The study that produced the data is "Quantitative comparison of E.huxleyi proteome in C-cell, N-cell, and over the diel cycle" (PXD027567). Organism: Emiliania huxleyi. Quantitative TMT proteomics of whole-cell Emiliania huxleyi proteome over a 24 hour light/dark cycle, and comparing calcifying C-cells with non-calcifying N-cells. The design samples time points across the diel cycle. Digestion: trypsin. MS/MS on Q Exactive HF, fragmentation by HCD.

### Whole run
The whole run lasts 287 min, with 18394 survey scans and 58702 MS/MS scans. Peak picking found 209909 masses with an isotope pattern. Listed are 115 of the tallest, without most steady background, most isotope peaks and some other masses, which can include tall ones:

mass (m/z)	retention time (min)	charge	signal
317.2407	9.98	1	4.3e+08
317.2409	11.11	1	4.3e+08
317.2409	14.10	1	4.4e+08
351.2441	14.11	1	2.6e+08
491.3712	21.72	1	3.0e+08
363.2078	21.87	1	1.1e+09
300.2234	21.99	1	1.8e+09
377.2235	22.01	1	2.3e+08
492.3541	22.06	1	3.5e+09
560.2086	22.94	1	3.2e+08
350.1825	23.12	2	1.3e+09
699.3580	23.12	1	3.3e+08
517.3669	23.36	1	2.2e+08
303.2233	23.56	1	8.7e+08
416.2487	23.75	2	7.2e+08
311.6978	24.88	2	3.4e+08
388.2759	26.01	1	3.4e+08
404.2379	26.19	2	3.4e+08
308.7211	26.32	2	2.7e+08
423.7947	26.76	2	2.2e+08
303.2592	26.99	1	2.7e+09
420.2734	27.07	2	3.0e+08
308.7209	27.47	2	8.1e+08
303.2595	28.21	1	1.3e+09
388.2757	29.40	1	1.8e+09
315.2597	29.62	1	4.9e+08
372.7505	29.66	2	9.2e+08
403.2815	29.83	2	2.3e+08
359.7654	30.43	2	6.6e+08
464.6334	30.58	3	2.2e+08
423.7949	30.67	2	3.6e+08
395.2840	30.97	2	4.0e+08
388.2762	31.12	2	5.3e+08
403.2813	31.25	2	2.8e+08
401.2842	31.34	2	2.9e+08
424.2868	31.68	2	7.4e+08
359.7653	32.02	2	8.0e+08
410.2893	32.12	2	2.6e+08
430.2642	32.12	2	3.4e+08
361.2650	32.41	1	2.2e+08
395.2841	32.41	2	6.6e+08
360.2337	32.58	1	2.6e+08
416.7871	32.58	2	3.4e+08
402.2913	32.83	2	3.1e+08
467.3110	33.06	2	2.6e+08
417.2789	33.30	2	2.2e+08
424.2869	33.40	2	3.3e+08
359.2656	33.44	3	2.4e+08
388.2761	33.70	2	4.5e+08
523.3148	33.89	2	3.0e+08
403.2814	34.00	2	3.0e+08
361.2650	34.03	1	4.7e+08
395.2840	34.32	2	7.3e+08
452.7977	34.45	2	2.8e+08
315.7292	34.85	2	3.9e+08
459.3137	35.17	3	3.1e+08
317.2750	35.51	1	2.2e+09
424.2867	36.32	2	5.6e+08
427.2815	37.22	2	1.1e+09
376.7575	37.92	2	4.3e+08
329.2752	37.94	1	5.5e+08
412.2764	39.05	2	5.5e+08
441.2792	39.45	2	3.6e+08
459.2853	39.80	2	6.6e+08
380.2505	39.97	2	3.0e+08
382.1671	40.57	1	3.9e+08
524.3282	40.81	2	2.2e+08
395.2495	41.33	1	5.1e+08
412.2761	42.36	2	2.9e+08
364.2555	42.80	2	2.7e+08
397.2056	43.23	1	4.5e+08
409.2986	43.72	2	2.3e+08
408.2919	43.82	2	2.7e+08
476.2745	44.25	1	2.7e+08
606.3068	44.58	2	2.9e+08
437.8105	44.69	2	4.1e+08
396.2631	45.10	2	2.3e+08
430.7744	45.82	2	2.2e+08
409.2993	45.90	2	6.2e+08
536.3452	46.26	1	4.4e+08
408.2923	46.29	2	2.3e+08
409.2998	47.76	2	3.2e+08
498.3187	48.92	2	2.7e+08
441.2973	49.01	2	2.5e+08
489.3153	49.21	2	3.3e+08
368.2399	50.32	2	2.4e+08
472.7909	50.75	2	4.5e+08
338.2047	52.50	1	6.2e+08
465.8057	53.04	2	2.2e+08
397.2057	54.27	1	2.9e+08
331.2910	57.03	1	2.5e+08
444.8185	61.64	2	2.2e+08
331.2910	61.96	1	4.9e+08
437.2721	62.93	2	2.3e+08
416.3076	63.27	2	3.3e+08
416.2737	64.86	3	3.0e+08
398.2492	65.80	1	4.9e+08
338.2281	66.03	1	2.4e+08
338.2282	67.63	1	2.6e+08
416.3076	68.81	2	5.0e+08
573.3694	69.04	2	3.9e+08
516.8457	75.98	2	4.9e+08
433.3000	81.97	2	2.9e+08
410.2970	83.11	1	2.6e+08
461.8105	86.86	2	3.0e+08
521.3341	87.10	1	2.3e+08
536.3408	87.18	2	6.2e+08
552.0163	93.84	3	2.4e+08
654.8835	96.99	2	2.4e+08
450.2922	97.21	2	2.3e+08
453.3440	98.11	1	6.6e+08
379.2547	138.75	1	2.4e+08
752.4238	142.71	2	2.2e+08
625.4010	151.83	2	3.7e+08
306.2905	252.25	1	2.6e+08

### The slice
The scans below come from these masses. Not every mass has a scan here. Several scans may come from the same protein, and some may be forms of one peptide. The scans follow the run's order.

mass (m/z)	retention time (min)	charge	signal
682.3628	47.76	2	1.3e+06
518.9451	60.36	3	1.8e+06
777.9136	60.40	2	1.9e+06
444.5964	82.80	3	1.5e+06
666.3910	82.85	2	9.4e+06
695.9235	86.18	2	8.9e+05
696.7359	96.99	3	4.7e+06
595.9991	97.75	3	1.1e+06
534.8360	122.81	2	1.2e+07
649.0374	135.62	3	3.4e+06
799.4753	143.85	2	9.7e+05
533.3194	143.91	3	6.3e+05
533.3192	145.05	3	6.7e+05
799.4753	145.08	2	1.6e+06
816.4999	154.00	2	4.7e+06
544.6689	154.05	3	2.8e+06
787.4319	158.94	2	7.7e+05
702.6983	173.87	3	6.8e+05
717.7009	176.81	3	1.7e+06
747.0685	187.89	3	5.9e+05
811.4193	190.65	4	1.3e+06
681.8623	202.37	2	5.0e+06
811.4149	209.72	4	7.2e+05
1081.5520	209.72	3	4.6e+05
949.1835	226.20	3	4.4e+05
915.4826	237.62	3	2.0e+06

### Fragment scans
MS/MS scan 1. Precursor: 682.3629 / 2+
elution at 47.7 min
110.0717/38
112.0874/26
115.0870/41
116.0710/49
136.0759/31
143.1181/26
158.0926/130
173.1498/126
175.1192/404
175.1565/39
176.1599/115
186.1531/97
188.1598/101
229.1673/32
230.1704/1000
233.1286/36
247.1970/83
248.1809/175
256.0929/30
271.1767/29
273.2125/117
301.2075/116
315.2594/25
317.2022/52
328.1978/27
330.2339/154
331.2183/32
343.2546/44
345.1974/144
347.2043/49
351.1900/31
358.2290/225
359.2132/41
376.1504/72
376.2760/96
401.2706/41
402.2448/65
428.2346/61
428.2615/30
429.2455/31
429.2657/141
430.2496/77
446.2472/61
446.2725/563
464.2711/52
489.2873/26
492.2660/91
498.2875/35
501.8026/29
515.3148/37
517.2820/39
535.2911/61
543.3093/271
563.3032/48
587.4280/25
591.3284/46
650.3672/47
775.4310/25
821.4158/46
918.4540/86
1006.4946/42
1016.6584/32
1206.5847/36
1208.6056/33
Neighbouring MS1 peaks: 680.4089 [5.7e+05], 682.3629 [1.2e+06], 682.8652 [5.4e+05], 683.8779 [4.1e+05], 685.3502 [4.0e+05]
Assignments: immonium R-NH3 (112.0874), immonium Y (136.0759), y1-NH3 (158.0926), y1 (175.1192), whole tag (230.1704), y2-NH3 (271.1767), y3-NH3 (328.1978), a1 (330.2339), b1 (358.2290), internal PYD (376.1504), a2 (401.2706), y4-H2O (428.2615), y4-NH3 (429.2455), b2 (429.2657), y4 (446.2725), a3 (515.3148), b3 (543.3093), y7 (821.4158), b6 (918.4540), y9 (1006.4946)
Sequence: (tmt)-QANPYDTGLR
P(correct): 99%
Source protein: Anti-proliferative protein domain-containing protein (EHUX00137_LOCUS16519, A0A7S3WCS4)

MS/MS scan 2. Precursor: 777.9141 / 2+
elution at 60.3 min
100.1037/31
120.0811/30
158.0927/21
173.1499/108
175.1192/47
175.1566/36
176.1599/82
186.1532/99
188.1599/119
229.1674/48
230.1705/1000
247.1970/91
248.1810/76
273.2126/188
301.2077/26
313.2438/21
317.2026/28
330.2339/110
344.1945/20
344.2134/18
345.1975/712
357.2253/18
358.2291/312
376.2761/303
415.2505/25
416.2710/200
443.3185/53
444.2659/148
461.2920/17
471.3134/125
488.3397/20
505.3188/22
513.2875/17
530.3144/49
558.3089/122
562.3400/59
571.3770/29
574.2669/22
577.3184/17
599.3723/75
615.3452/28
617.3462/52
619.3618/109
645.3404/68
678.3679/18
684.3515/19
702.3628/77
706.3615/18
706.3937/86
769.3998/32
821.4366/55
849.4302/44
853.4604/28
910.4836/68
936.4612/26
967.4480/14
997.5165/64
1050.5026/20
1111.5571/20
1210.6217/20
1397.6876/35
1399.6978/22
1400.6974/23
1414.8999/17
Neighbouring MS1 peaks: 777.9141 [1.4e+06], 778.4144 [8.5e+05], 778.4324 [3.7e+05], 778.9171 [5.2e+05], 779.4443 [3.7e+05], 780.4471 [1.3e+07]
Assignments: immonium F (120.0811), whole tag (230.1705), a1 (317.2026), b1 (345.1975), y1 (376.2761), a2 (416.2710), b2 (444.2659), y2 (505.3188), a3 (530.3144), b3 (558.3089), y3 (562.3400), a4 (617.3462), y4 (619.3618), b4 (645.3404), b5-H2O (684.3515), b5 (702.3628), y5 (706.3937), parent-NH3(2+) (769.3998), a6 (821.4366), b6 (849.4302), y6 (853.4604), y7 (910.4836), b7 (936.4612), y8 (997.5165), b9 (1050.5026), y9 (1111.5571), y10 (1210.6217)
Sequence: (tmt)-DVNSGFSGGEK(tmt)
P(correct): 99%
Source protein: ABC transporter domain-containing protein (EHUX00137_LOCUS27783, A0A6V2T389)

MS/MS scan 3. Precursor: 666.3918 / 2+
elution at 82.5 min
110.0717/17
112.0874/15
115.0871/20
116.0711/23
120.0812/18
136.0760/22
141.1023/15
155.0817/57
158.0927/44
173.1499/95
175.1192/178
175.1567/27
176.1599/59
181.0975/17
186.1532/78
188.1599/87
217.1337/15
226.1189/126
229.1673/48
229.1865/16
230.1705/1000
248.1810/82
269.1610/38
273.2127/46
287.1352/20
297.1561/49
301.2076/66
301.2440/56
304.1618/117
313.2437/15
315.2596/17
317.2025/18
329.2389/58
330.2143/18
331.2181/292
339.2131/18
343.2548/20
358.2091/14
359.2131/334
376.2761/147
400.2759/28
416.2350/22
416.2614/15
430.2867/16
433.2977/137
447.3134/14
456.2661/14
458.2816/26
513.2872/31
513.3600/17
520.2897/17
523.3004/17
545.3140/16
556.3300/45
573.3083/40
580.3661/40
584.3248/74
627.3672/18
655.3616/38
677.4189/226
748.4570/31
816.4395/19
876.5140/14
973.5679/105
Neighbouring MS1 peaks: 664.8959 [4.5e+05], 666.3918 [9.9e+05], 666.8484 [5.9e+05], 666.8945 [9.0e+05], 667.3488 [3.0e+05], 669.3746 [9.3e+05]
Assignments: immonium F (120.0812), internal PGA (226.1189), whole tag (230.1705), internal PGAA (297.1561), a1 (331.2181), y4(2+) (339.2131), b1 (359.2131), y1 (376.2761), y2 (433.2977), b2 (456.2661), b3 (513.2872), a4 (556.3300), y3 (580.3661), b4 (584.3248), a5 (627.3672), b5 (655.3616), y4 (677.4189), y5 (748.4570), y7 (876.5140), y8 (973.5679)
Sequence: (tmt)-EPGAAPFGK(tmt)
P(correct): 99%
Source protein: Clathrin heavy chain linker core motif domain-containing protein (EHUX00137_LOCUS25316, A0A7S3SR03)

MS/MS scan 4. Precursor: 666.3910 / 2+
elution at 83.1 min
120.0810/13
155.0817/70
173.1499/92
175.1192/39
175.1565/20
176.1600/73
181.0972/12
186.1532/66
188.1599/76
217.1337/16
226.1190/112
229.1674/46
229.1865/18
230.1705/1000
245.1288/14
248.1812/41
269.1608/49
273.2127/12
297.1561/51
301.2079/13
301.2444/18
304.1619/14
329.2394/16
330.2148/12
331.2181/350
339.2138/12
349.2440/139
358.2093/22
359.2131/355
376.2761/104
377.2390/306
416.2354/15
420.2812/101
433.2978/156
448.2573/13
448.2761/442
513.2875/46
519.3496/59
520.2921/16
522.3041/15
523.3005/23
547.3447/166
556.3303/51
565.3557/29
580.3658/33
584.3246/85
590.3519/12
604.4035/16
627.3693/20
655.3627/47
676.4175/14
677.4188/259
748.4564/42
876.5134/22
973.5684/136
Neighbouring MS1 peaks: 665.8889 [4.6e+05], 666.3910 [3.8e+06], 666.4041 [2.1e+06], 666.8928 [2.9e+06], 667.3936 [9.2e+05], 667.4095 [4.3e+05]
Same precursor as scan 3. Recurring here: that scan's y1, y2, y3, y4, y4(2+), y5, y7 and y8.
Assignments: immonium F (120.0810), internal PGA (226.1190), whole tag (230.1705), internal PGAA (297.1561), a1 (331.2181), y4(2+) (339.2138), b1 (359.2131), y1 (376.2761), y2 (433.2978), b3 (513.2875), a4 (556.3303), y3 (580.3658), b4 (584.3246), a5 (627.3693), b5 (655.3627), y4 (677.4188), y5 (748.4564), y7 (876.5134), y8 (973.5684)
Sequence: (tmt)-EPGAAPFGK(tmt)
P(correct): 99%
Source protein: Clathrin heavy chain linker core motif domain-containing protein (EHUX00137_LOCUS25316, A0A7S3SR03)

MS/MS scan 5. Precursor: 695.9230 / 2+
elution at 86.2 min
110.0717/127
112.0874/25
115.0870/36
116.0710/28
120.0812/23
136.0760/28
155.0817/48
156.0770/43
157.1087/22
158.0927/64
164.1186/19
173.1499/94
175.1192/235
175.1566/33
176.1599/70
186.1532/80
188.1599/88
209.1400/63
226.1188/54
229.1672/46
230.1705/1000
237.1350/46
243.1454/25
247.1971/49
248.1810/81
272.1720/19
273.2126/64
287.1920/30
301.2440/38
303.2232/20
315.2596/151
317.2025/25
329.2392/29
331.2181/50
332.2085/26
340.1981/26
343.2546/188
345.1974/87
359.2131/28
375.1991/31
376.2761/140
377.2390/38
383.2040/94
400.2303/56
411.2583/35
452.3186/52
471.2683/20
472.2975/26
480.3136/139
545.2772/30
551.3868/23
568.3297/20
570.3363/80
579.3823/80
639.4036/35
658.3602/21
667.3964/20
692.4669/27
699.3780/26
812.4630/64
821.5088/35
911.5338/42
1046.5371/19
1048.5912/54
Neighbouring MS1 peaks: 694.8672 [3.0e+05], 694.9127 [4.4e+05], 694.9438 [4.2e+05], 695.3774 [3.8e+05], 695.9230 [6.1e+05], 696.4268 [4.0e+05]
Assignments: immonium H (110.0717), immonium R-NH3 (112.0874), y1-H2O (157.1087), y1-NH3 (158.0927), y1 (175.1192), internal APG (226.1188), whole tag (230.1705), a1 (315.2596), b1 (343.2546), y4-NH3 (383.2040), y4 (400.2303), b5(2+) (411.2583), a2 (452.3186), y5 (471.2683), b2 (480.3136), a3 (551.3868), y6 (570.3363), b3 (579.3823), b4 (692.4669), y7 (699.3780), y8 (812.4630), b5 (821.5088), y9 (911.5338), y10 (1048.5912)
Sequence: (tmt)-LHVIEVAPGAR
P(correct): 99%
Source protein: Clathrin heavy chain linker core motif domain-containing protein (EHUX00137_LOCUS25316, A0A7S3SR03)

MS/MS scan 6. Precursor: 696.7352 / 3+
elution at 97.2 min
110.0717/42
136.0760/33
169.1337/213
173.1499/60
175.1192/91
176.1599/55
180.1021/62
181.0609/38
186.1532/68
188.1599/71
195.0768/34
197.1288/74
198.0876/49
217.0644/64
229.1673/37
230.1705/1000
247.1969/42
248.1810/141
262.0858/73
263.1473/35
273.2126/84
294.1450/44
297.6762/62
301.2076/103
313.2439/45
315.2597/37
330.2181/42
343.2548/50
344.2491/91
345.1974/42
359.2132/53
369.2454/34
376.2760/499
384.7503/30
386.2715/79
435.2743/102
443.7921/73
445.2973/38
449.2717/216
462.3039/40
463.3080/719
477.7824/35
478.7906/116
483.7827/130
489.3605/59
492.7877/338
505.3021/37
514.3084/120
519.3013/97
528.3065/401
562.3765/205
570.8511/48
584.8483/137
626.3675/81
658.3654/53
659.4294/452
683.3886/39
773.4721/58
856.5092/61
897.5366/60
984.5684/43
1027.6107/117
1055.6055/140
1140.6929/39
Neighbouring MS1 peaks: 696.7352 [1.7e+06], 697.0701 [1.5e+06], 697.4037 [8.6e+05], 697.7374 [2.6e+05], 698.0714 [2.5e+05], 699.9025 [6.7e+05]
Assignments: internal PV-CO (169.1337), internal PV (197.1288), whole tag (230.1705), internal M(ox)N (262.0858), y4(2+) (330.2181), y1 (376.2760), b5(2+) (384.7503), b1 (386.2715), y2-H2O (445.2973), b6(2+) (449.2717), y2 (463.3080), b7-H2O(2+) (483.7827), b7(2+) (492.7877), b8-H2O(2+) (519.3013), b8(2+) (528.3065), y3 (562.3765), b9(2+) (584.8483), b10(2+) (658.3654), y4 (659.4294), y5 (773.4721), y6-CH4SO (856.5092), b6 (897.5366), b7 (984.5684), a8 (1027.6107), b8 (1055.6055)
Sequence: (tmt)-RPITAESAIM(ox)NPVSK(tmt)
P(correct): 99%
Source protein: Clathrin heavy chain linker core motif domain-containing protein (EHUX00137_LOCUS25316, A0A7S3SR03)

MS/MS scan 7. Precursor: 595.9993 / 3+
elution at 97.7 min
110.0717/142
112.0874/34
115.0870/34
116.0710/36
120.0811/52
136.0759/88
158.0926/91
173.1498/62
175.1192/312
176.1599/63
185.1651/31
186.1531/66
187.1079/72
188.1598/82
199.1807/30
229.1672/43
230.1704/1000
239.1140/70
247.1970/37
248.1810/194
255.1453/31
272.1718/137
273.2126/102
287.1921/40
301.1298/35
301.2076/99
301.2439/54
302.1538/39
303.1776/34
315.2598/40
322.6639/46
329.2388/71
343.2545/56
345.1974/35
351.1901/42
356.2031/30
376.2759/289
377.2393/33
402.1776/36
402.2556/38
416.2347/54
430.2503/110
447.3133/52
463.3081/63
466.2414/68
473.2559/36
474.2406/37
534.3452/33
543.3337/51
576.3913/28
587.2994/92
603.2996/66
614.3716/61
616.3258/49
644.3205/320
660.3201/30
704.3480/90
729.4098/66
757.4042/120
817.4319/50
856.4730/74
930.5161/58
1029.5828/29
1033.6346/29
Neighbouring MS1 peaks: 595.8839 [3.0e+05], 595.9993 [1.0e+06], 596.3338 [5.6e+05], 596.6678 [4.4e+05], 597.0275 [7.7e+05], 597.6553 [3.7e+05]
Assignments: immonium H (110.0717), immonium R-NH3 (112.0874), immonium Y (136.0759), y1-NH3 (158.0926), y1 (175.1192), whole tag (230.1704), b1 (287.1921), y4(2+) (302.1538), y2 (303.1776), internal THY (402.1776), b2 (416.2347), y3 (466.2414), b3 (473.2559), b4 (587.2994), y4 (603.2996), a5 (616.3258), b5 (644.3205), y5 (704.3480), a6 (729.4098), b6 (757.4042), y6 (817.4319), b7 (856.4730), y7 (930.5161), y8 (1029.5828)
Sequence: (tmt)-GEGNGIVLITHYQR
P(correct): 99%
Source protein: ABC transporter domain-containing protein (EHUX00137_LOCUS27783, A0A6V2T389)

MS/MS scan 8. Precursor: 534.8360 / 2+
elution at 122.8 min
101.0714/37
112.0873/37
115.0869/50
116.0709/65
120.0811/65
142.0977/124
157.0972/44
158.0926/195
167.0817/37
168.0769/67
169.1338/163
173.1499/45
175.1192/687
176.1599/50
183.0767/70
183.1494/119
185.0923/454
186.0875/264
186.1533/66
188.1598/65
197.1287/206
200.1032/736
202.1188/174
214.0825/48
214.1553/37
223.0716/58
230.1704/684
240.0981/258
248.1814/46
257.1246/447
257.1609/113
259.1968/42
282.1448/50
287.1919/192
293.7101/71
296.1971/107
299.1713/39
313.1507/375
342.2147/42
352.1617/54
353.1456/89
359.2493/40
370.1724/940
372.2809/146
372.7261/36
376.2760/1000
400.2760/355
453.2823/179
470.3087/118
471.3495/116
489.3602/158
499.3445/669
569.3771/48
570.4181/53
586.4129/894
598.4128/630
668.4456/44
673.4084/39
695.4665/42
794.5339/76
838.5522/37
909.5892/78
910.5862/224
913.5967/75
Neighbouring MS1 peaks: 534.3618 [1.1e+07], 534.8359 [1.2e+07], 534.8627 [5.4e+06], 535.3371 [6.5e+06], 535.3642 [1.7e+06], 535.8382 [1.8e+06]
Assignments: immonium Q (101.0714), a2 (157.0972), b2-H2O (167.0817), b2 (185.0923), whole tag (230.1704), internal AQG (257.1246), internal QGL (299.1713), b3 (313.1507), b4-H2O (352.1617), b4-NH3 (353.1456), y1-NH3 (359.2493), b4 (370.1724), y1 (376.2760), y2-H2O (471.3495), y2 (489.3602), y3 (586.4129)
Sequence: (ac)-AAQGLPIK(tmt)
P(correct): 99%
Source protein: Clathrin heavy chain linker core motif domain-containing protein (EHUX00137_LOCUS25316, A0A7S3SR03)

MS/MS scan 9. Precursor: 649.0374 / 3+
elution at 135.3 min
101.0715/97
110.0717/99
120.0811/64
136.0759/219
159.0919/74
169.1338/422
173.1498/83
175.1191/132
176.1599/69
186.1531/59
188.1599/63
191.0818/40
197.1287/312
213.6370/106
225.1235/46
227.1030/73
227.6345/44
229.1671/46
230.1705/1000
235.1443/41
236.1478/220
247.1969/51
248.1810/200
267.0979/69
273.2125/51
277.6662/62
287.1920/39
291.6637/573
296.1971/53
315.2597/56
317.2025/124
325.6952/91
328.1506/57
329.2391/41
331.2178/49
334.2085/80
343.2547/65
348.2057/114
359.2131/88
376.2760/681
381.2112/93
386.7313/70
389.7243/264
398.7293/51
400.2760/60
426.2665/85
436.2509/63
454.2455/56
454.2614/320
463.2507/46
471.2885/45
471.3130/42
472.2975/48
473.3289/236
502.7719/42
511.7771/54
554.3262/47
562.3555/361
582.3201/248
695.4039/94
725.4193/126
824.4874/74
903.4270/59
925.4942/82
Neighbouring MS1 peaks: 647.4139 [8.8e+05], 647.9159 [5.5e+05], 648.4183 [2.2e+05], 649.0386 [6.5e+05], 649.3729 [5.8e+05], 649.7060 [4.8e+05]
Assignments: immonium Q (101.0715), immonium H (110.0717), immonium Y (136.0759), immonium W (159.0919), internal PV-CO (169.1338), internal PV (197.1287), internal EP (227.1030), b2(2+) (227.6345), whole tag (230.1705), b3(2+) (291.6637), internal PVV (296.1971), b1 (317.2025), internal TEP (328.1506), b4(2+) (348.2057), y1 (376.2760), b5-H2O(2+) (389.7243), b5(2+) (398.7293), a2 (426.2665), b2-H2O (436.2509), b6-H2O(2+) (454.2455), b2 (454.2614), b6(2+) (463.2507), b7-H2O(2+) (502.7719), b7(2+) (511.7771), a3 (554.3262), y2 (562.3555), b3 (582.3201), b4 (695.4039), y3 (725.4193), y4 (824.4874), b6 (925.4942)
Sequence: (tmt)-SHQLTEPVVYWK(tmt)
P(correct): 99%
Source protein: Clathrin heavy chain linker core motif domain-containing protein (EHUX00137_LOCUS25316, A0A7S3SR03)

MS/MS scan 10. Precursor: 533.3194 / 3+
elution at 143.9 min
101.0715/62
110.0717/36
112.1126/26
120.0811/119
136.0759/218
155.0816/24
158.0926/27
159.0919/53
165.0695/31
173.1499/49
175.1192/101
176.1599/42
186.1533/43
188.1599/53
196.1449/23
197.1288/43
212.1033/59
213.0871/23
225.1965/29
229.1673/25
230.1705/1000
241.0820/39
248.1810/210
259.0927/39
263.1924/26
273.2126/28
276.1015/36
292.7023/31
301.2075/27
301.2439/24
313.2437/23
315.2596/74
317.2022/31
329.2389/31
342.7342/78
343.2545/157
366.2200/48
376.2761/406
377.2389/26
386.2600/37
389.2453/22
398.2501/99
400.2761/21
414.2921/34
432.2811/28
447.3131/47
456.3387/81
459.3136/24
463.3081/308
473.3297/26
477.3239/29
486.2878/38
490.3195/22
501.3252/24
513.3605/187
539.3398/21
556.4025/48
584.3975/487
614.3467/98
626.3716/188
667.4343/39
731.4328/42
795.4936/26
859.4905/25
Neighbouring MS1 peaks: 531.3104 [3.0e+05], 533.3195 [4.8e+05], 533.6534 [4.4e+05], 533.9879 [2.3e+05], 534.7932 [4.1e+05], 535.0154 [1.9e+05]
Assignments: immonium Q (101.0715), immonium Y (136.0759), whole tag (230.1705), internal M(ox)Q (276.1015), a1 (315.2596), b1 (343.2545), y1 (376.2761), b2 (456.3387), y2 (463.3081), b3 (513.3605), a4 (556.4025), b4 (584.3975), y3 (626.3716), b5-CH4SO (667.4343), b5 (731.4328), b6-CH4SO (795.4936), b6 (859.4905)
Sequence: (tmt)-IIGAM(ox)QLYSK(tmt)
P(correct): 99%
Source protein: Clathrin heavy chain linker core motif domain-containing protein (EHUX00137_LOCUS25316, A0A7S3SR03)

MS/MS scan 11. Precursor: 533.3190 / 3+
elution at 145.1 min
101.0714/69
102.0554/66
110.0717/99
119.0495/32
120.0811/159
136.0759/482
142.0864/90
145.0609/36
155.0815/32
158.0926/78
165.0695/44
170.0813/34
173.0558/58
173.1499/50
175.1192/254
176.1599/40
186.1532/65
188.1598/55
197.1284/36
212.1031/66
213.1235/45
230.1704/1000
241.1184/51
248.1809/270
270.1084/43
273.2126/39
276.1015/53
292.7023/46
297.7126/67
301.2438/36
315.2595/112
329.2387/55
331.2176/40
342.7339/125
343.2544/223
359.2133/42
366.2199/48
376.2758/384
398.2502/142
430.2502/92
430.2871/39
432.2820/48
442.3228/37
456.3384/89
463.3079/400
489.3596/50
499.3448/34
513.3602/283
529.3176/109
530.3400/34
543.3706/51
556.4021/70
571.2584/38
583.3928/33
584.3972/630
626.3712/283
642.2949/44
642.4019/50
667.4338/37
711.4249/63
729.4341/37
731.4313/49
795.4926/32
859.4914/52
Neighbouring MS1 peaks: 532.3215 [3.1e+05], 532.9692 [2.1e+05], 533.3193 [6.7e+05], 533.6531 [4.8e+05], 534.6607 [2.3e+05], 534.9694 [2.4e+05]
The same precursor as scan 10. Shared peaks include scan 10's b2, b3, b4, b5, b6, y1, y2 and y3.
Assignments: immonium Q (101.0714), immonium Y (136.0759), whole tag (230.1704), internal M(ox)Q (276.1015), a1 (315.2595), b1 (343.2544), y1 (376.2758), b2 (456.3384), y2 (463.3079), b3 (513.3602), a4 (556.4021), b4 (584.3972), y3 (626.3712), b5-CH4SO (667.4338), b5 (731.4313), b6-CH4SO (795.4926), b6 (859.4914)
Sequence: (tmt)-IIGAM(ox)QLYSK(tmt)
P(correct): 99%
Source protein: Clathrin heavy chain linker core motif domain-containing protein (EHUX00137_LOCUS25316, A0A7S3SR03)

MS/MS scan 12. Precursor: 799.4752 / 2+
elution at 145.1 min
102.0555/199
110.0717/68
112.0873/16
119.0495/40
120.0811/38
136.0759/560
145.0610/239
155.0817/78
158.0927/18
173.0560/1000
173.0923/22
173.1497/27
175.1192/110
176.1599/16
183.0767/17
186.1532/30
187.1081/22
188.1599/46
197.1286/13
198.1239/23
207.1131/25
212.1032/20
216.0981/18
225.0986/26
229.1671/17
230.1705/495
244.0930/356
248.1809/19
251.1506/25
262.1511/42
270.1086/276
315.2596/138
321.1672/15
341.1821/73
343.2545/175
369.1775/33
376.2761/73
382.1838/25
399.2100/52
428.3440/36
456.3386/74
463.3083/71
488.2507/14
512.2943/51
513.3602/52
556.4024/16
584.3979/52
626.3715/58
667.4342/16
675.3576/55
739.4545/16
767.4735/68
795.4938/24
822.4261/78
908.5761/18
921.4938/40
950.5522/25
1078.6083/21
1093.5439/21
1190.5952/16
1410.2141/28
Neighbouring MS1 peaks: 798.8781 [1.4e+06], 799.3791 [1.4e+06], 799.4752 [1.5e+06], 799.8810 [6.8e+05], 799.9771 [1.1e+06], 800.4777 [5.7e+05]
The same neutral mass as scan 10, in a different charge state. Recurring here: that scan's b1, b2, b3, b4, y1, y2 and y3.
Assignments: immonium Y (136.0759), whole tag (230.1705), a1 (315.2596), b1 (343.2545), y1 (376.2761), a2 (428.3440), b2 (456.3386), y2 (463.3083), b3 (513.3602), a4 (556.4024), b4 (584.3979), y3 (626.3715), b5-CH4SO (667.4342), y4 (739.4545), parent-CH4SO(2+) (767.4735), b6-CH4SO (795.4938), b7-CH4SO (908.5761), y6-CH4SO (950.5522), y8-CH4SO (1078.6083)
Sequence: (tmt)-IIGAM(ox)QLYSK(tmt)
P(correct): 99%
Source protein: Clathrin heavy chain linker core motif domain-containing protein (EHUX00137_LOCUS25316, A0A7S3SR03)

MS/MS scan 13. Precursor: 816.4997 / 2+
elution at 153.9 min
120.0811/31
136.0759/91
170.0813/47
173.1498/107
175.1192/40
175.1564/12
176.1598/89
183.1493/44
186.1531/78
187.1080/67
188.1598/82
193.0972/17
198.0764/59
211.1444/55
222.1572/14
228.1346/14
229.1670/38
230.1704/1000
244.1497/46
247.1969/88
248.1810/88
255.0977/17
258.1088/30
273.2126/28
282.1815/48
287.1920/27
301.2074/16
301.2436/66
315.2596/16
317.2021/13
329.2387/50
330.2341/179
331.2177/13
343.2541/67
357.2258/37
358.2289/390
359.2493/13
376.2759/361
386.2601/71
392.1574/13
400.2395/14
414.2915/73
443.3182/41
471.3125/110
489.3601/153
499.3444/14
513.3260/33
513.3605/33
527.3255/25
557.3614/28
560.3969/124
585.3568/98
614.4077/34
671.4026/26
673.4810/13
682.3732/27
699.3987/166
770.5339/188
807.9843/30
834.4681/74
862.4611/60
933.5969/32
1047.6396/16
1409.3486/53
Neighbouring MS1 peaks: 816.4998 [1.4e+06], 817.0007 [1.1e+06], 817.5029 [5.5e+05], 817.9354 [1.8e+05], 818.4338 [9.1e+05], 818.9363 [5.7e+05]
Assignments: immonium Y (136.0759), internal PL-CO (183.1493), internal PL (211.1444), internal LN (228.1346), whole tag (230.1704), internal PLA (282.1815), a1 (330.2341), b1 (358.2289), y1-NH3 (359.2493), y1 (376.2759), internal NNY (392.1574), a2 (443.3182), b2 (471.3125), y2 (489.3601), a3 (557.3614), y3 (560.3969), b3 (585.3568), a4 (671.4026), y4 (673.4810), b4-NH3 (682.3732), b4 (699.3987), y5 (770.5339), parent-NH3(2+) (807.9843), a5 (834.4681), b5 (862.4611), y6 (933.5969), y7 (1047.6396)
Sequence: (tmt)-QLNNYPLALK(tmt)
P(correct): 99%
Source protein: Clathrin heavy chain linker core motif domain-containing protein (EHUX00137_LOCUS25316, A0A7S3SR03)

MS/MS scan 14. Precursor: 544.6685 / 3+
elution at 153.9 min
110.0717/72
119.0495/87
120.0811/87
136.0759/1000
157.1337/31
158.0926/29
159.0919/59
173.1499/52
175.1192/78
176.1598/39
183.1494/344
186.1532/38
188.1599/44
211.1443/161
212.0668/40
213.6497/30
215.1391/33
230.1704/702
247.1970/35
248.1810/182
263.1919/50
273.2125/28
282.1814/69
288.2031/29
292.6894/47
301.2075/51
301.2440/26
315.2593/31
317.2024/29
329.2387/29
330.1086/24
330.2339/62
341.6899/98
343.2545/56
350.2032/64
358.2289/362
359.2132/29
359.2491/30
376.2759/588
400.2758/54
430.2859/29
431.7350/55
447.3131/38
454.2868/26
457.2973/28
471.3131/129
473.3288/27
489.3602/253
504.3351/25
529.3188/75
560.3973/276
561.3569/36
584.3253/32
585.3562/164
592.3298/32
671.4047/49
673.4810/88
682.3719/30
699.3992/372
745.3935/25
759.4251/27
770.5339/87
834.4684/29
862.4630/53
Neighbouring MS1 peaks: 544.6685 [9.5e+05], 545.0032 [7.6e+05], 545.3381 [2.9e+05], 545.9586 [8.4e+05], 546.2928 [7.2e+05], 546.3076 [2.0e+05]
Same neutral mass as scan 13, at another charge and at about the same time. Recurring here: scan 13's b3, b4, b5, y1, y2, y3, y4 and y5.
Assignments: immonium Y (136.0759), internal PL-CO (183.1494), internal PL (211.1443), whole tag (230.1704), internal PLA (282.1814), a1 (330.2339), b1 (358.2289), y1-NH3 (359.2491), y1 (376.2759), b2-NH3 (454.2868), b2 (471.3131), y2 (489.3602), y3 (560.3973), b3 (585.3562), a4 (671.4047), y4 (673.4810), b4-NH3 (682.3719), b4 (699.3992), y5 (770.5339), a5 (834.4684), b5 (862.4630)
Sequence: (tmt)-QLNNYPLALK(tmt)
P(correct): 99%
Source protein: Clathrin heavy chain linker core motif domain-containing protein (EHUX00137_LOCUS25316, A0A7S3SR03)

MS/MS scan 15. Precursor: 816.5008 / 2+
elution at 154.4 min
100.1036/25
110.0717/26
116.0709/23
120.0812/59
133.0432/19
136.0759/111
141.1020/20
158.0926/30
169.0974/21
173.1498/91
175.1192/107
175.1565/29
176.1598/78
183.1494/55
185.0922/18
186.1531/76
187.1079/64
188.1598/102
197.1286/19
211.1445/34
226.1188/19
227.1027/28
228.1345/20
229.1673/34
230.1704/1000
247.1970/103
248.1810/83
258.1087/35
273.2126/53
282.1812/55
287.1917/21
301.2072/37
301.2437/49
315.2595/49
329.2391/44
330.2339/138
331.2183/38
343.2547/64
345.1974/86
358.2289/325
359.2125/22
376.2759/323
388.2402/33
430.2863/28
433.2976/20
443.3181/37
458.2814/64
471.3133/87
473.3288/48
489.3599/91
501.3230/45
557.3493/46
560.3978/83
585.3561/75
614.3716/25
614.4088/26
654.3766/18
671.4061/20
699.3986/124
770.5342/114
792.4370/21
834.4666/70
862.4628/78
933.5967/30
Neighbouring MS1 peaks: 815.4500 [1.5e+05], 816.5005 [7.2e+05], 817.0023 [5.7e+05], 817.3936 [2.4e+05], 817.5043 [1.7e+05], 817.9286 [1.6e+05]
Same precursor as scan 13. The peaks in common include that scan's b3, b4, b5, y1, y2, y3, y5 and y6.
Assignments: immonium Y (136.0759), whole tag (230.1704), internal PLA (282.1812), a1 (330.2339), b1 (358.2289), y1 (376.2759), a2 (443.3181), b2 (471.3133), y2 (489.3599), y3 (560.3978), b3 (585.3561), a4 (671.4061), b4 (699.3986), y5 (770.5342), a5 (834.4666), b5 (862.4628), y6 (933.5967)
Sequence: (tmt)-QLNNYPLALK(tmt)
P(correct): 99%
Source protein: Clathrin heavy chain linker core motif domain-containing protein (EHUX00137_LOCUS25316, A0A7S3SR03)

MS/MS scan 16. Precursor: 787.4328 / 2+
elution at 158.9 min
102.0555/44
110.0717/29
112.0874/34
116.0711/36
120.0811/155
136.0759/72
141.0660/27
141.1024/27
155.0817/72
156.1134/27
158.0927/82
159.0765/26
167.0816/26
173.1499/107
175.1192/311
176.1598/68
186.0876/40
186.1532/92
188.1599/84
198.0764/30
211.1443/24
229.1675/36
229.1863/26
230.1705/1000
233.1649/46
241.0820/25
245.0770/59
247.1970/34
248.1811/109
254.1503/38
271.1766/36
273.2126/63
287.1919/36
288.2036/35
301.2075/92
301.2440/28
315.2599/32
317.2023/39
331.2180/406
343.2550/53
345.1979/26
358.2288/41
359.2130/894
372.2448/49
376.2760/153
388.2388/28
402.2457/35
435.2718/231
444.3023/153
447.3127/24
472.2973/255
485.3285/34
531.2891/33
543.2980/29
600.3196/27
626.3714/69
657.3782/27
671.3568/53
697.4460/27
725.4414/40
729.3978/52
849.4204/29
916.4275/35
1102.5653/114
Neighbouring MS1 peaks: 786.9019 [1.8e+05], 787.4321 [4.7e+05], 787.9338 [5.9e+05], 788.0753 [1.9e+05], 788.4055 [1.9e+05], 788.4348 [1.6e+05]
Assignments: immonium E (102.0555), immonium R-NH3 (112.0874), immonium F (120.0811), internal PG (155.0817), y1-NH3 (158.0927), y1 (175.1192), internal AN (186.0876), internal IP (211.1443), whole tag (230.1705), internal PGV (254.1503), y2-NH3 (271.1766), y2 (288.2036), a1 (331.2180), b1 (359.2130), y3 (435.2718), a2 (444.3023), b2 (472.2973), b4 (626.3714), a5 (697.4460), b5 (725.4414), y7 (849.4204), y10 (1102.5653)
Sequence: (tmt)-EIPGVANNDFLR
P(correct): 99%
Source protein: ABC transporter domain-containing protein (EHUX00137_LOCUS27783, A0A6V2T389)

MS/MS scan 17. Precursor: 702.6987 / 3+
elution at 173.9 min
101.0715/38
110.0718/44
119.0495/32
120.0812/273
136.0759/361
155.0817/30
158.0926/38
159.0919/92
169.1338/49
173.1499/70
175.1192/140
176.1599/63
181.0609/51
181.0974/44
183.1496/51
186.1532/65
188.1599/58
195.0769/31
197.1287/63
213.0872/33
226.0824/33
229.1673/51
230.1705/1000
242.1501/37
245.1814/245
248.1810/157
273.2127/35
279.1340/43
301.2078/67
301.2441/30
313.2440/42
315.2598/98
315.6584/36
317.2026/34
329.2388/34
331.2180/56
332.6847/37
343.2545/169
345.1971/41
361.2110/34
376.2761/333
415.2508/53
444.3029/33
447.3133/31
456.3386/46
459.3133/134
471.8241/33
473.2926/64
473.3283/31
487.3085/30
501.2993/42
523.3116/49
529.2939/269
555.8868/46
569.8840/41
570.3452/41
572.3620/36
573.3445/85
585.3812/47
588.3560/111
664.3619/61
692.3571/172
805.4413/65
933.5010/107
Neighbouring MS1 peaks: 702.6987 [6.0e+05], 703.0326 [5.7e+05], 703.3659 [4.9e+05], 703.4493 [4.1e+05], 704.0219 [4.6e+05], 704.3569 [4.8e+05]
Assignments: immonium Q (101.0715), immonium F (120.0812), immonium Y (136.0759), whole tag (230.1705), a1 (273.2127), b1 (301.2078), y1 (376.2761), b2 (415.2508), y2-CH4SO (459.3133), a3 (501.2993), y2 (523.3116), b3 (529.2939), y3-CH4SO (588.3560), a4 (664.3619), b4 (692.3571), b5 (805.4413), b6 (933.5010)
Sequence: (tmt)-ANNYLQIFNM(ox)EM(ox)K(tmt)
P(correct): 99%
Source protein: Clathrin heavy chain linker core motif domain-containing protein (EHUX00137_LOCUS25316, A0A7S3SR03)

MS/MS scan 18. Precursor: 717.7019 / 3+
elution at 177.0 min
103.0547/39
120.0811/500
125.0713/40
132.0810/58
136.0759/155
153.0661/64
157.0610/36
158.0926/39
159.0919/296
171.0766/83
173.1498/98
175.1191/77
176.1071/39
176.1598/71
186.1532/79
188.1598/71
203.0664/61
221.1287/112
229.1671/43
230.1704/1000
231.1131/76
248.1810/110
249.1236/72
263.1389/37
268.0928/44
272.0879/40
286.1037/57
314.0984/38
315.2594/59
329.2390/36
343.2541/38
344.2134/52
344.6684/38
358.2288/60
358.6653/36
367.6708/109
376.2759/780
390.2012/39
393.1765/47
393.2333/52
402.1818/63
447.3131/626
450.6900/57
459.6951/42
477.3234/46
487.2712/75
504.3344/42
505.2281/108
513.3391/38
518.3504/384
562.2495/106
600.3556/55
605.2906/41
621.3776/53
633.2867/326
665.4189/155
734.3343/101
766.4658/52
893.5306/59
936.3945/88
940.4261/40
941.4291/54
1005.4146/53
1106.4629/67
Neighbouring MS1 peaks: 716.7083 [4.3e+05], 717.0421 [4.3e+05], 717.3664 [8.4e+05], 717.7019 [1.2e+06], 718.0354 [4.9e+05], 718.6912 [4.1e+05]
Assignments: immonium F (120.0811), internal SD (203.0664), internal FT-CO (221.1287), whole tag (230.1704), internal FT-H2O (231.1131), internal FT (249.1236), y1 (376.2759), b1 (390.2012), y2 (447.3131), b2 (505.2281), y3 (518.3504), b3 (562.2495), a4 (605.2906), b4 (633.2867), y4 (665.4189), b5 (734.3343), y5 (766.4658), b7 (936.3945), b8-H2O (1005.4146), b9-H2O (1106.4629)
Sequence: (tmt)-C(cam)DGATSDSTLFTFAAK(tmt) via the M+1 peak
P(correct): 99%
Source protein: Clathrin heavy chain linker core motif domain-containing protein (EHUX00137_LOCUS25316, A0A7S3SR03)

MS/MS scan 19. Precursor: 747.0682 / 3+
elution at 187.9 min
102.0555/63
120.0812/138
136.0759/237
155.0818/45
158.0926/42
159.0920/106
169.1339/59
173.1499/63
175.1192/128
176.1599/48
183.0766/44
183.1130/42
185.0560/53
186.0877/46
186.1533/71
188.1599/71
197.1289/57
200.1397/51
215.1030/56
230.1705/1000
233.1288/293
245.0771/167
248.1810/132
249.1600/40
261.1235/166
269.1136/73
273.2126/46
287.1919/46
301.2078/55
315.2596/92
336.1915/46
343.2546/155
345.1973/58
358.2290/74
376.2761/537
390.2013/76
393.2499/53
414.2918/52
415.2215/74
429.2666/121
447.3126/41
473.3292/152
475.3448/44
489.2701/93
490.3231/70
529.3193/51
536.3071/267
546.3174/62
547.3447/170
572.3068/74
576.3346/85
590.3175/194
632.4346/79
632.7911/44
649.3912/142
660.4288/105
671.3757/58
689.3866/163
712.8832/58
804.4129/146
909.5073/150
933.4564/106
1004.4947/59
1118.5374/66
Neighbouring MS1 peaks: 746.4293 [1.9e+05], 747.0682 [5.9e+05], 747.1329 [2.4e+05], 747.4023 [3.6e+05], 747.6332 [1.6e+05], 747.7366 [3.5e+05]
Assignments: immonium E (102.0555), immonium Y (136.0759), whole tag (230.1705), y1 (376.2761), b1 (390.2013), internal VTVD (415.2215), b2 (489.2701), y2 (536.3071), b3-H2O (572.3068), b3 (590.3175), y3 (649.3912), b4-H2O (671.3757), b4 (689.3866), b5 (804.4129), y5 (909.5073), b6 (933.4564), b7 (1004.4947), b8 (1118.5374)
Sequence: (tmt)-C(cam)VTVDEANIVPYIC(cam)K(tmt)
P(correct): 99%
Source protein: Clathrin heavy chain linker core motif domain-containing protein (EHUX00137_LOCUS25316, A0A7S3SR03)

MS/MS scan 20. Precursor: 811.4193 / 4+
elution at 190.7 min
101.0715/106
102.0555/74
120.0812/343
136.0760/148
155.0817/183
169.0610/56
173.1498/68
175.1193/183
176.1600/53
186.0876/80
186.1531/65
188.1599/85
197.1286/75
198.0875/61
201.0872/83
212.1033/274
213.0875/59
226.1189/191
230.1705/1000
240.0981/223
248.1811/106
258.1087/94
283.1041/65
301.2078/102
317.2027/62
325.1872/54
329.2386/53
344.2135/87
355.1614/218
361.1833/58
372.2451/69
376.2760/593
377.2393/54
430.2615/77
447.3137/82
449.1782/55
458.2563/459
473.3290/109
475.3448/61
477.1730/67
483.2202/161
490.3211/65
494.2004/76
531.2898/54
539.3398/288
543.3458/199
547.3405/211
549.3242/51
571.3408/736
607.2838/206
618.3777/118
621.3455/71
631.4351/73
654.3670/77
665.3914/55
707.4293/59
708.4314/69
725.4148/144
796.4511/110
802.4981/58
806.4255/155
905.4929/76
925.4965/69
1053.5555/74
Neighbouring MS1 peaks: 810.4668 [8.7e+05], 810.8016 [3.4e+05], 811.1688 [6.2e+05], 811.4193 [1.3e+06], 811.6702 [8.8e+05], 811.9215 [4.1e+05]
Assignments: immonium Q (101.0715), immonium E (102.0555), immonium F (120.0812), immonium Y (136.0760), internal PGA (226.1189), whole tag (230.1705), internal GAE-H2O (240.0981), internal GAE (258.1087), internal NLP (325.1872), b1 (344.2135), internal PGAE (355.1614), y1 (376.2760), a2 (430.2615), b2 (458.2563), internal PGAEQ (483.2202), y2 (539.3398), a3 (543.3458), b3 (571.3408), y3 (654.3670), b5 (725.4148), b6 (796.4511), b7 (925.4965), b8 (1053.5555)
Sequence: (tmt)-NNLPGAEQLFGQQFNQLM(ox)NAQDYK(tmt)
P(correct): 90%
Source protein: Clathrin heavy chain linker core motif domain-containing protein (EHUX00137_LOCUS25316, A0A7S3SR03)

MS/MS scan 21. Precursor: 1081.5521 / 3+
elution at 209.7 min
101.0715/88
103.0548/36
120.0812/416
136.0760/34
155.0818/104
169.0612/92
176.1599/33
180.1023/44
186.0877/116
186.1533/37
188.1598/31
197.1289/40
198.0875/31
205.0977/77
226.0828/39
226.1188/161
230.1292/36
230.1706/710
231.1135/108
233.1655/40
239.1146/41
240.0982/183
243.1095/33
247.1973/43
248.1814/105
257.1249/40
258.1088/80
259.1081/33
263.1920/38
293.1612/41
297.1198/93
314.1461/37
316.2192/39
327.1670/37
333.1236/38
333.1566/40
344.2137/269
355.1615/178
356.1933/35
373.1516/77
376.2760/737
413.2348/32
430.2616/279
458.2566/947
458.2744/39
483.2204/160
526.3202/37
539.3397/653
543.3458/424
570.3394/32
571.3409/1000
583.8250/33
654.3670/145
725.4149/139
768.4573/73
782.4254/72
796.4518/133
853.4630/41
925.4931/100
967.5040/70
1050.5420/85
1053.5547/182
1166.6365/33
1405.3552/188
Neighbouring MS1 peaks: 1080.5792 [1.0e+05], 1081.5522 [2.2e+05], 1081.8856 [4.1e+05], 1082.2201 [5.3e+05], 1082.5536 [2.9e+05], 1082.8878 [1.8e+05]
The same neutral mass as scan 20, at another charge, but 19 min later. The peaks in common include scan 20's b3, b5, b6, b7, b8, y1, y2 and y3.
Assignments: immonium Q (101.0715), immonium F (120.0812), immonium Y (136.0760), internal PG (155.0818), internal GQ (186.0877), internal FG (205.0977), internal PGA (226.1188), whole tag (230.1706), internal EQ-H2O (240.0982), internal NQ (243.1095), internal QQ (257.1249), internal EQ (258.1088), internal GQQ (314.1461), a1 (316.2192), internal M(ox)NA (333.1236), internal FGQ (333.1566), b1 (344.2137), internal PGAE (355.1615), internal NQL (356.1933), y1 (376.2760), a2 (430.2616), b2 (458.2566), internal PGAEQ (483.2204), y2 (539.3397), a3 (543.3458), b3 (571.3409), y3 (654.3670), b5 (725.4149), a6 (768.4573), y4 (782.4254), b6 (796.4518), y5 (853.4630), b7 (925.4931), y6 (967.5040), y7-CH4SO (1050.5420), b8 (1053.5547), b9 (1166.6365)
Sequence: (tmt)-NNLPGAEQLFGQQFNQLM(ox)NAQDYK(tmt)
P(correct): 99%
Source protein: Clathrin heavy chain linker core motif domain-containing protein (EHUX00137_LOCUS25316, A0A7S3SR03)

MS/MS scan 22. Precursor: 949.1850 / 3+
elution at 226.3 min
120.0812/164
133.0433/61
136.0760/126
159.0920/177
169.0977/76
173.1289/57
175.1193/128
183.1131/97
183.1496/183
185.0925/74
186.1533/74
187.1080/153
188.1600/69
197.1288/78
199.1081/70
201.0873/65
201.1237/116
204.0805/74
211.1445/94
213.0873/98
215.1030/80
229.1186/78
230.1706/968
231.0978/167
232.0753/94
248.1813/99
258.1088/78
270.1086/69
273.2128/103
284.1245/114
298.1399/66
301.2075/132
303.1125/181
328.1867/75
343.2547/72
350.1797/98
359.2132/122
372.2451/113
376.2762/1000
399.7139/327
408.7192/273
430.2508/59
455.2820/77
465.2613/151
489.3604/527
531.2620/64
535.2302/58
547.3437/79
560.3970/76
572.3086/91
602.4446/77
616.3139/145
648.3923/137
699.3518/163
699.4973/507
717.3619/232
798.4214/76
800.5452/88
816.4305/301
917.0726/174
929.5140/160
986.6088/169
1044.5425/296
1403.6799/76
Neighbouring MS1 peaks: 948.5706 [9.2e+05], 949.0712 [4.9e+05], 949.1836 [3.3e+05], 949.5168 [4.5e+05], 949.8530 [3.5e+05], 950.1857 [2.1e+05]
Assignments: immonium C(cam) (133.0433), whole tag (230.1706), internal AGE (258.1088), internal C(cam)AA (303.1125), internal VLD (328.1867), b1 (359.2132), y1 (376.2762), b2 (430.2508), y2 (489.3604), y3 (602.4446), b4 (616.3139), b5-H2O (699.3518), y4 (699.4973), b5 (717.3619), b6-H2O (798.4214), y5 (800.5452), b6 (816.4305), b7 (929.5140), y7 (986.6088), b8 (1044.5425)
Sequence: (tmt)-EAGETVLDVSDLC(cam)AAVGETPILK(tmt)
P(correct): 99%
Source protein: ABC transporter domain-containing protein (EHUX00137_LOCUS27783, A0A6V2T389)

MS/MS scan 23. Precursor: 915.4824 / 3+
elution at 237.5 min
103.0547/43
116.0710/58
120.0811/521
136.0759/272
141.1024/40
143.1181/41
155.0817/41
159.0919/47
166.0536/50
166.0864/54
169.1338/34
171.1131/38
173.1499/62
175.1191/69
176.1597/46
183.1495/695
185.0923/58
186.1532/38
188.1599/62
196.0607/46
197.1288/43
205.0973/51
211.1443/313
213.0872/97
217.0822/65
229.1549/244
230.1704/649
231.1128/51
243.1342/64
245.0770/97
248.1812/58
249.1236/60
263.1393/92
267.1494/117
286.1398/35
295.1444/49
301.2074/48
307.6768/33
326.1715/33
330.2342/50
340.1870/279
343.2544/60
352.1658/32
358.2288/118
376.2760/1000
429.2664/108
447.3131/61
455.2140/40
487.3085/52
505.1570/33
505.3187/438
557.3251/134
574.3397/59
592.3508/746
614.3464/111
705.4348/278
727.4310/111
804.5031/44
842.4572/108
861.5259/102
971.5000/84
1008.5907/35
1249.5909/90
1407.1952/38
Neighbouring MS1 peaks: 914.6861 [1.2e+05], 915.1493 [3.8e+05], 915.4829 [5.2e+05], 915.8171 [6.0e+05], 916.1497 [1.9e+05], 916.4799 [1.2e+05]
Assignments: immonium F (120.0811), immonium Y (136.0759), internal GL-CO (143.1181), internal GL (171.1131), internal PI-CO (183.1495), internal DP-CO (185.0923), internal FG (205.0973), internal PI (211.1443), internal DP (213.0872), internal SE (217.0822), whole tag (230.1704), internal IE (243.1342), internal DE (245.0770), internal FF-CO (267.1494), internal GLD (286.1398), internal FF (295.1444), internal DPI (326.1715), a1 (330.2342), internal PIE (340.1870), internal FFG (352.1658), b1 (358.2288), y1 (376.2760), b2 (429.2664), internal DPIE (455.2140), y2-H2O (487.3085), y2 (505.3187), b3 (557.3251), y3-H2O (574.3397), y3 (592.3508), b4 (614.3464), y4 (705.4348), b5 (727.4310), y5 (804.5031), b6 (842.4572), y6 (861.5259), b7 (971.5000), y7 (1008.5907), b9 (1249.5909)
Sequence: (tmt)-QAQGLDEYDPIEFFGVLSEK(tmt) via the M+1 peak
P(correct): 99%
Source protein: ABC transporter domain-containing protein (EHUX00137_LOCUS27783, A0A6V2T389)

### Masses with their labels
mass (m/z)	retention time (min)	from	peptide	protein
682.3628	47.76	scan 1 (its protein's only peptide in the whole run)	(tmt)-QANPYDTGLR	Anti-proliferative protein domain-containing protein (A0A7S3WCS4) (rests on one peptide)
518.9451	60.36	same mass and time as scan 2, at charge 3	(tmt)-DVNSGFSGGEK(tmt)	ABC transporter domain-containing protein (A0A6V2T389)
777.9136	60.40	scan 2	(tmt)-DVNSGFSGGEK(tmt)	ABC transporter domain-containing protein (A0A6V2T389)
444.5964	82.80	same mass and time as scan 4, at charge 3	(tmt)-EPGAAPFGK(tmt)	Clathrin heavy chain linker core motif domain-containing protein (A0A7S3SR03)
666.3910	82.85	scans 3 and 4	(tmt)-EPGAAPFGK(tmt)	Clathrin heavy chain linker core motif domain-containing protein (A0A7S3SR03)
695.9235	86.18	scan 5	(tmt)-LHVIEVAPGAR	Clathrin heavy chain linker core motif domain-containing protein (A0A7S3SR03)
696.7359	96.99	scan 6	(tmt)-RPITAESAIM(ox)NPVSK(tmt)	Clathrin heavy chain linker core motif domain-containing protein (A0A7S3SR03)
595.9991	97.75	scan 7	(tmt)-GEGNGIVLITHYQR	ABC transporter domain-containing protein (A0A6V2T389)
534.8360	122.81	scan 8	(ac)-AAQGLPIK(tmt)	Clathrin heavy chain linker core motif domain-containing protein (A0A7S3SR03)
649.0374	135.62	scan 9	(tmt)-SHQLTEPVVYWK(tmt)	Clathrin heavy chain linker core motif domain-containing protein (A0A7S3SR03)
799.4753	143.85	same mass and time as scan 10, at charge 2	(tmt)-IIGAM(ox)QLYSK(tmt)	Clathrin heavy chain linker core motif domain-containing protein (A0A7S3SR03)
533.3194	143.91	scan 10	(tmt)-IIGAM(ox)QLYSK(tmt)	Clathrin heavy chain linker core motif domain-containing protein (A0A7S3SR03)
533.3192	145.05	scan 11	(tmt)-IIGAM(ox)QLYSK(tmt)	Clathrin heavy chain linker core motif domain-containing protein (A0A7S3SR03)
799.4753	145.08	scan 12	(tmt)-IIGAM(ox)QLYSK(tmt)	Clathrin heavy chain linker core motif domain-containing protein (A0A7S3SR03)
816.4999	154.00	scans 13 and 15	(tmt)-QLNNYPLALK(tmt)	Clathrin heavy chain linker core motif domain-containing protein (A0A7S3SR03)
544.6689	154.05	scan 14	(tmt)-QLNNYPLALK(tmt)	Clathrin heavy chain linker core motif domain-containing protein (A0A7S3SR03)
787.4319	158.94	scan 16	(tmt)-EIPGVANNDFLR	ABC transporter domain-containing protein (A0A6V2T389)
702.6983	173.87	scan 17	(tmt)-ANNYLQIFNM(ox)EM(ox)K(tmt)	Clathrin heavy chain linker core motif domain-containing protein (A0A7S3SR03)
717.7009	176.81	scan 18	(tmt)-C(cam)DGATSDSTLFTFAAK(tmt) via the M+1 peak	Clathrin heavy chain linker core motif domain-containing protein (A0A7S3SR03)
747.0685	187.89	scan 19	(tmt)-C(cam)VTVDEANIVPYIC(cam)K(tmt)	Clathrin heavy chain linker core motif domain-containing protein (A0A7S3SR03)
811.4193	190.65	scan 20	(tmt)-NNLPGAEQLFGQQFNQLM(ox)NAQDYK(tmt)	Clathrin heavy chain linker core motif domain-containing protein (A0A7S3SR03)
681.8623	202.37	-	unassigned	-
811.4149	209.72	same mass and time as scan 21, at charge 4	(tmt)-NNLPGAEQLFGQQFNQLM(ox)NAQDYK(tmt)	Clathrin heavy chain linker core motif domain-containing protein (A0A7S3SR03)
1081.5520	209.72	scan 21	(tmt)-NNLPGAEQLFGQQFNQLM(ox)NAQDYK(tmt)	Clathrin heavy chain linker core motif domain-containing protein (A0A7S3SR03)
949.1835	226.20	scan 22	(tmt)-EAGETVLDVSDLC(cam)AAVGETPILK(tmt)	ABC transporter domain-containing protein (A0A6V2T389)
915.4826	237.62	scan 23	(tmt)-QAQGLDEYDPIEFFGVLSEK(tmt) via the M+1 peak	ABC transporter domain-containing protein (A0A6V2T389)

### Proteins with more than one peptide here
- Scans 2, 7, 16, 22 and 23: 5 peptides of ABC transporter domain-containing protein (EHUX00137_LOCUS27783, A0A6V2T389). These scans cover residues 57-79, 150-161, 169-188, 202-212 and 254-267 of its 313 residues.
- Scans 3, 4, 5, 6, 8, 9, 10, 11, 12, 13, 14, 15, 17, 18, 19, 20 and 21: 11 peptides of Clathrin heavy chain linker core motif domain-containing protein (EHUX00137_LOCUS25316, A0A7S3SR03). These scans cover residues 30-37, 93-107, 113-125, 130-141, 208-217, 237-252, 259-278, 359-383 and 388-411 of its 1713 residues.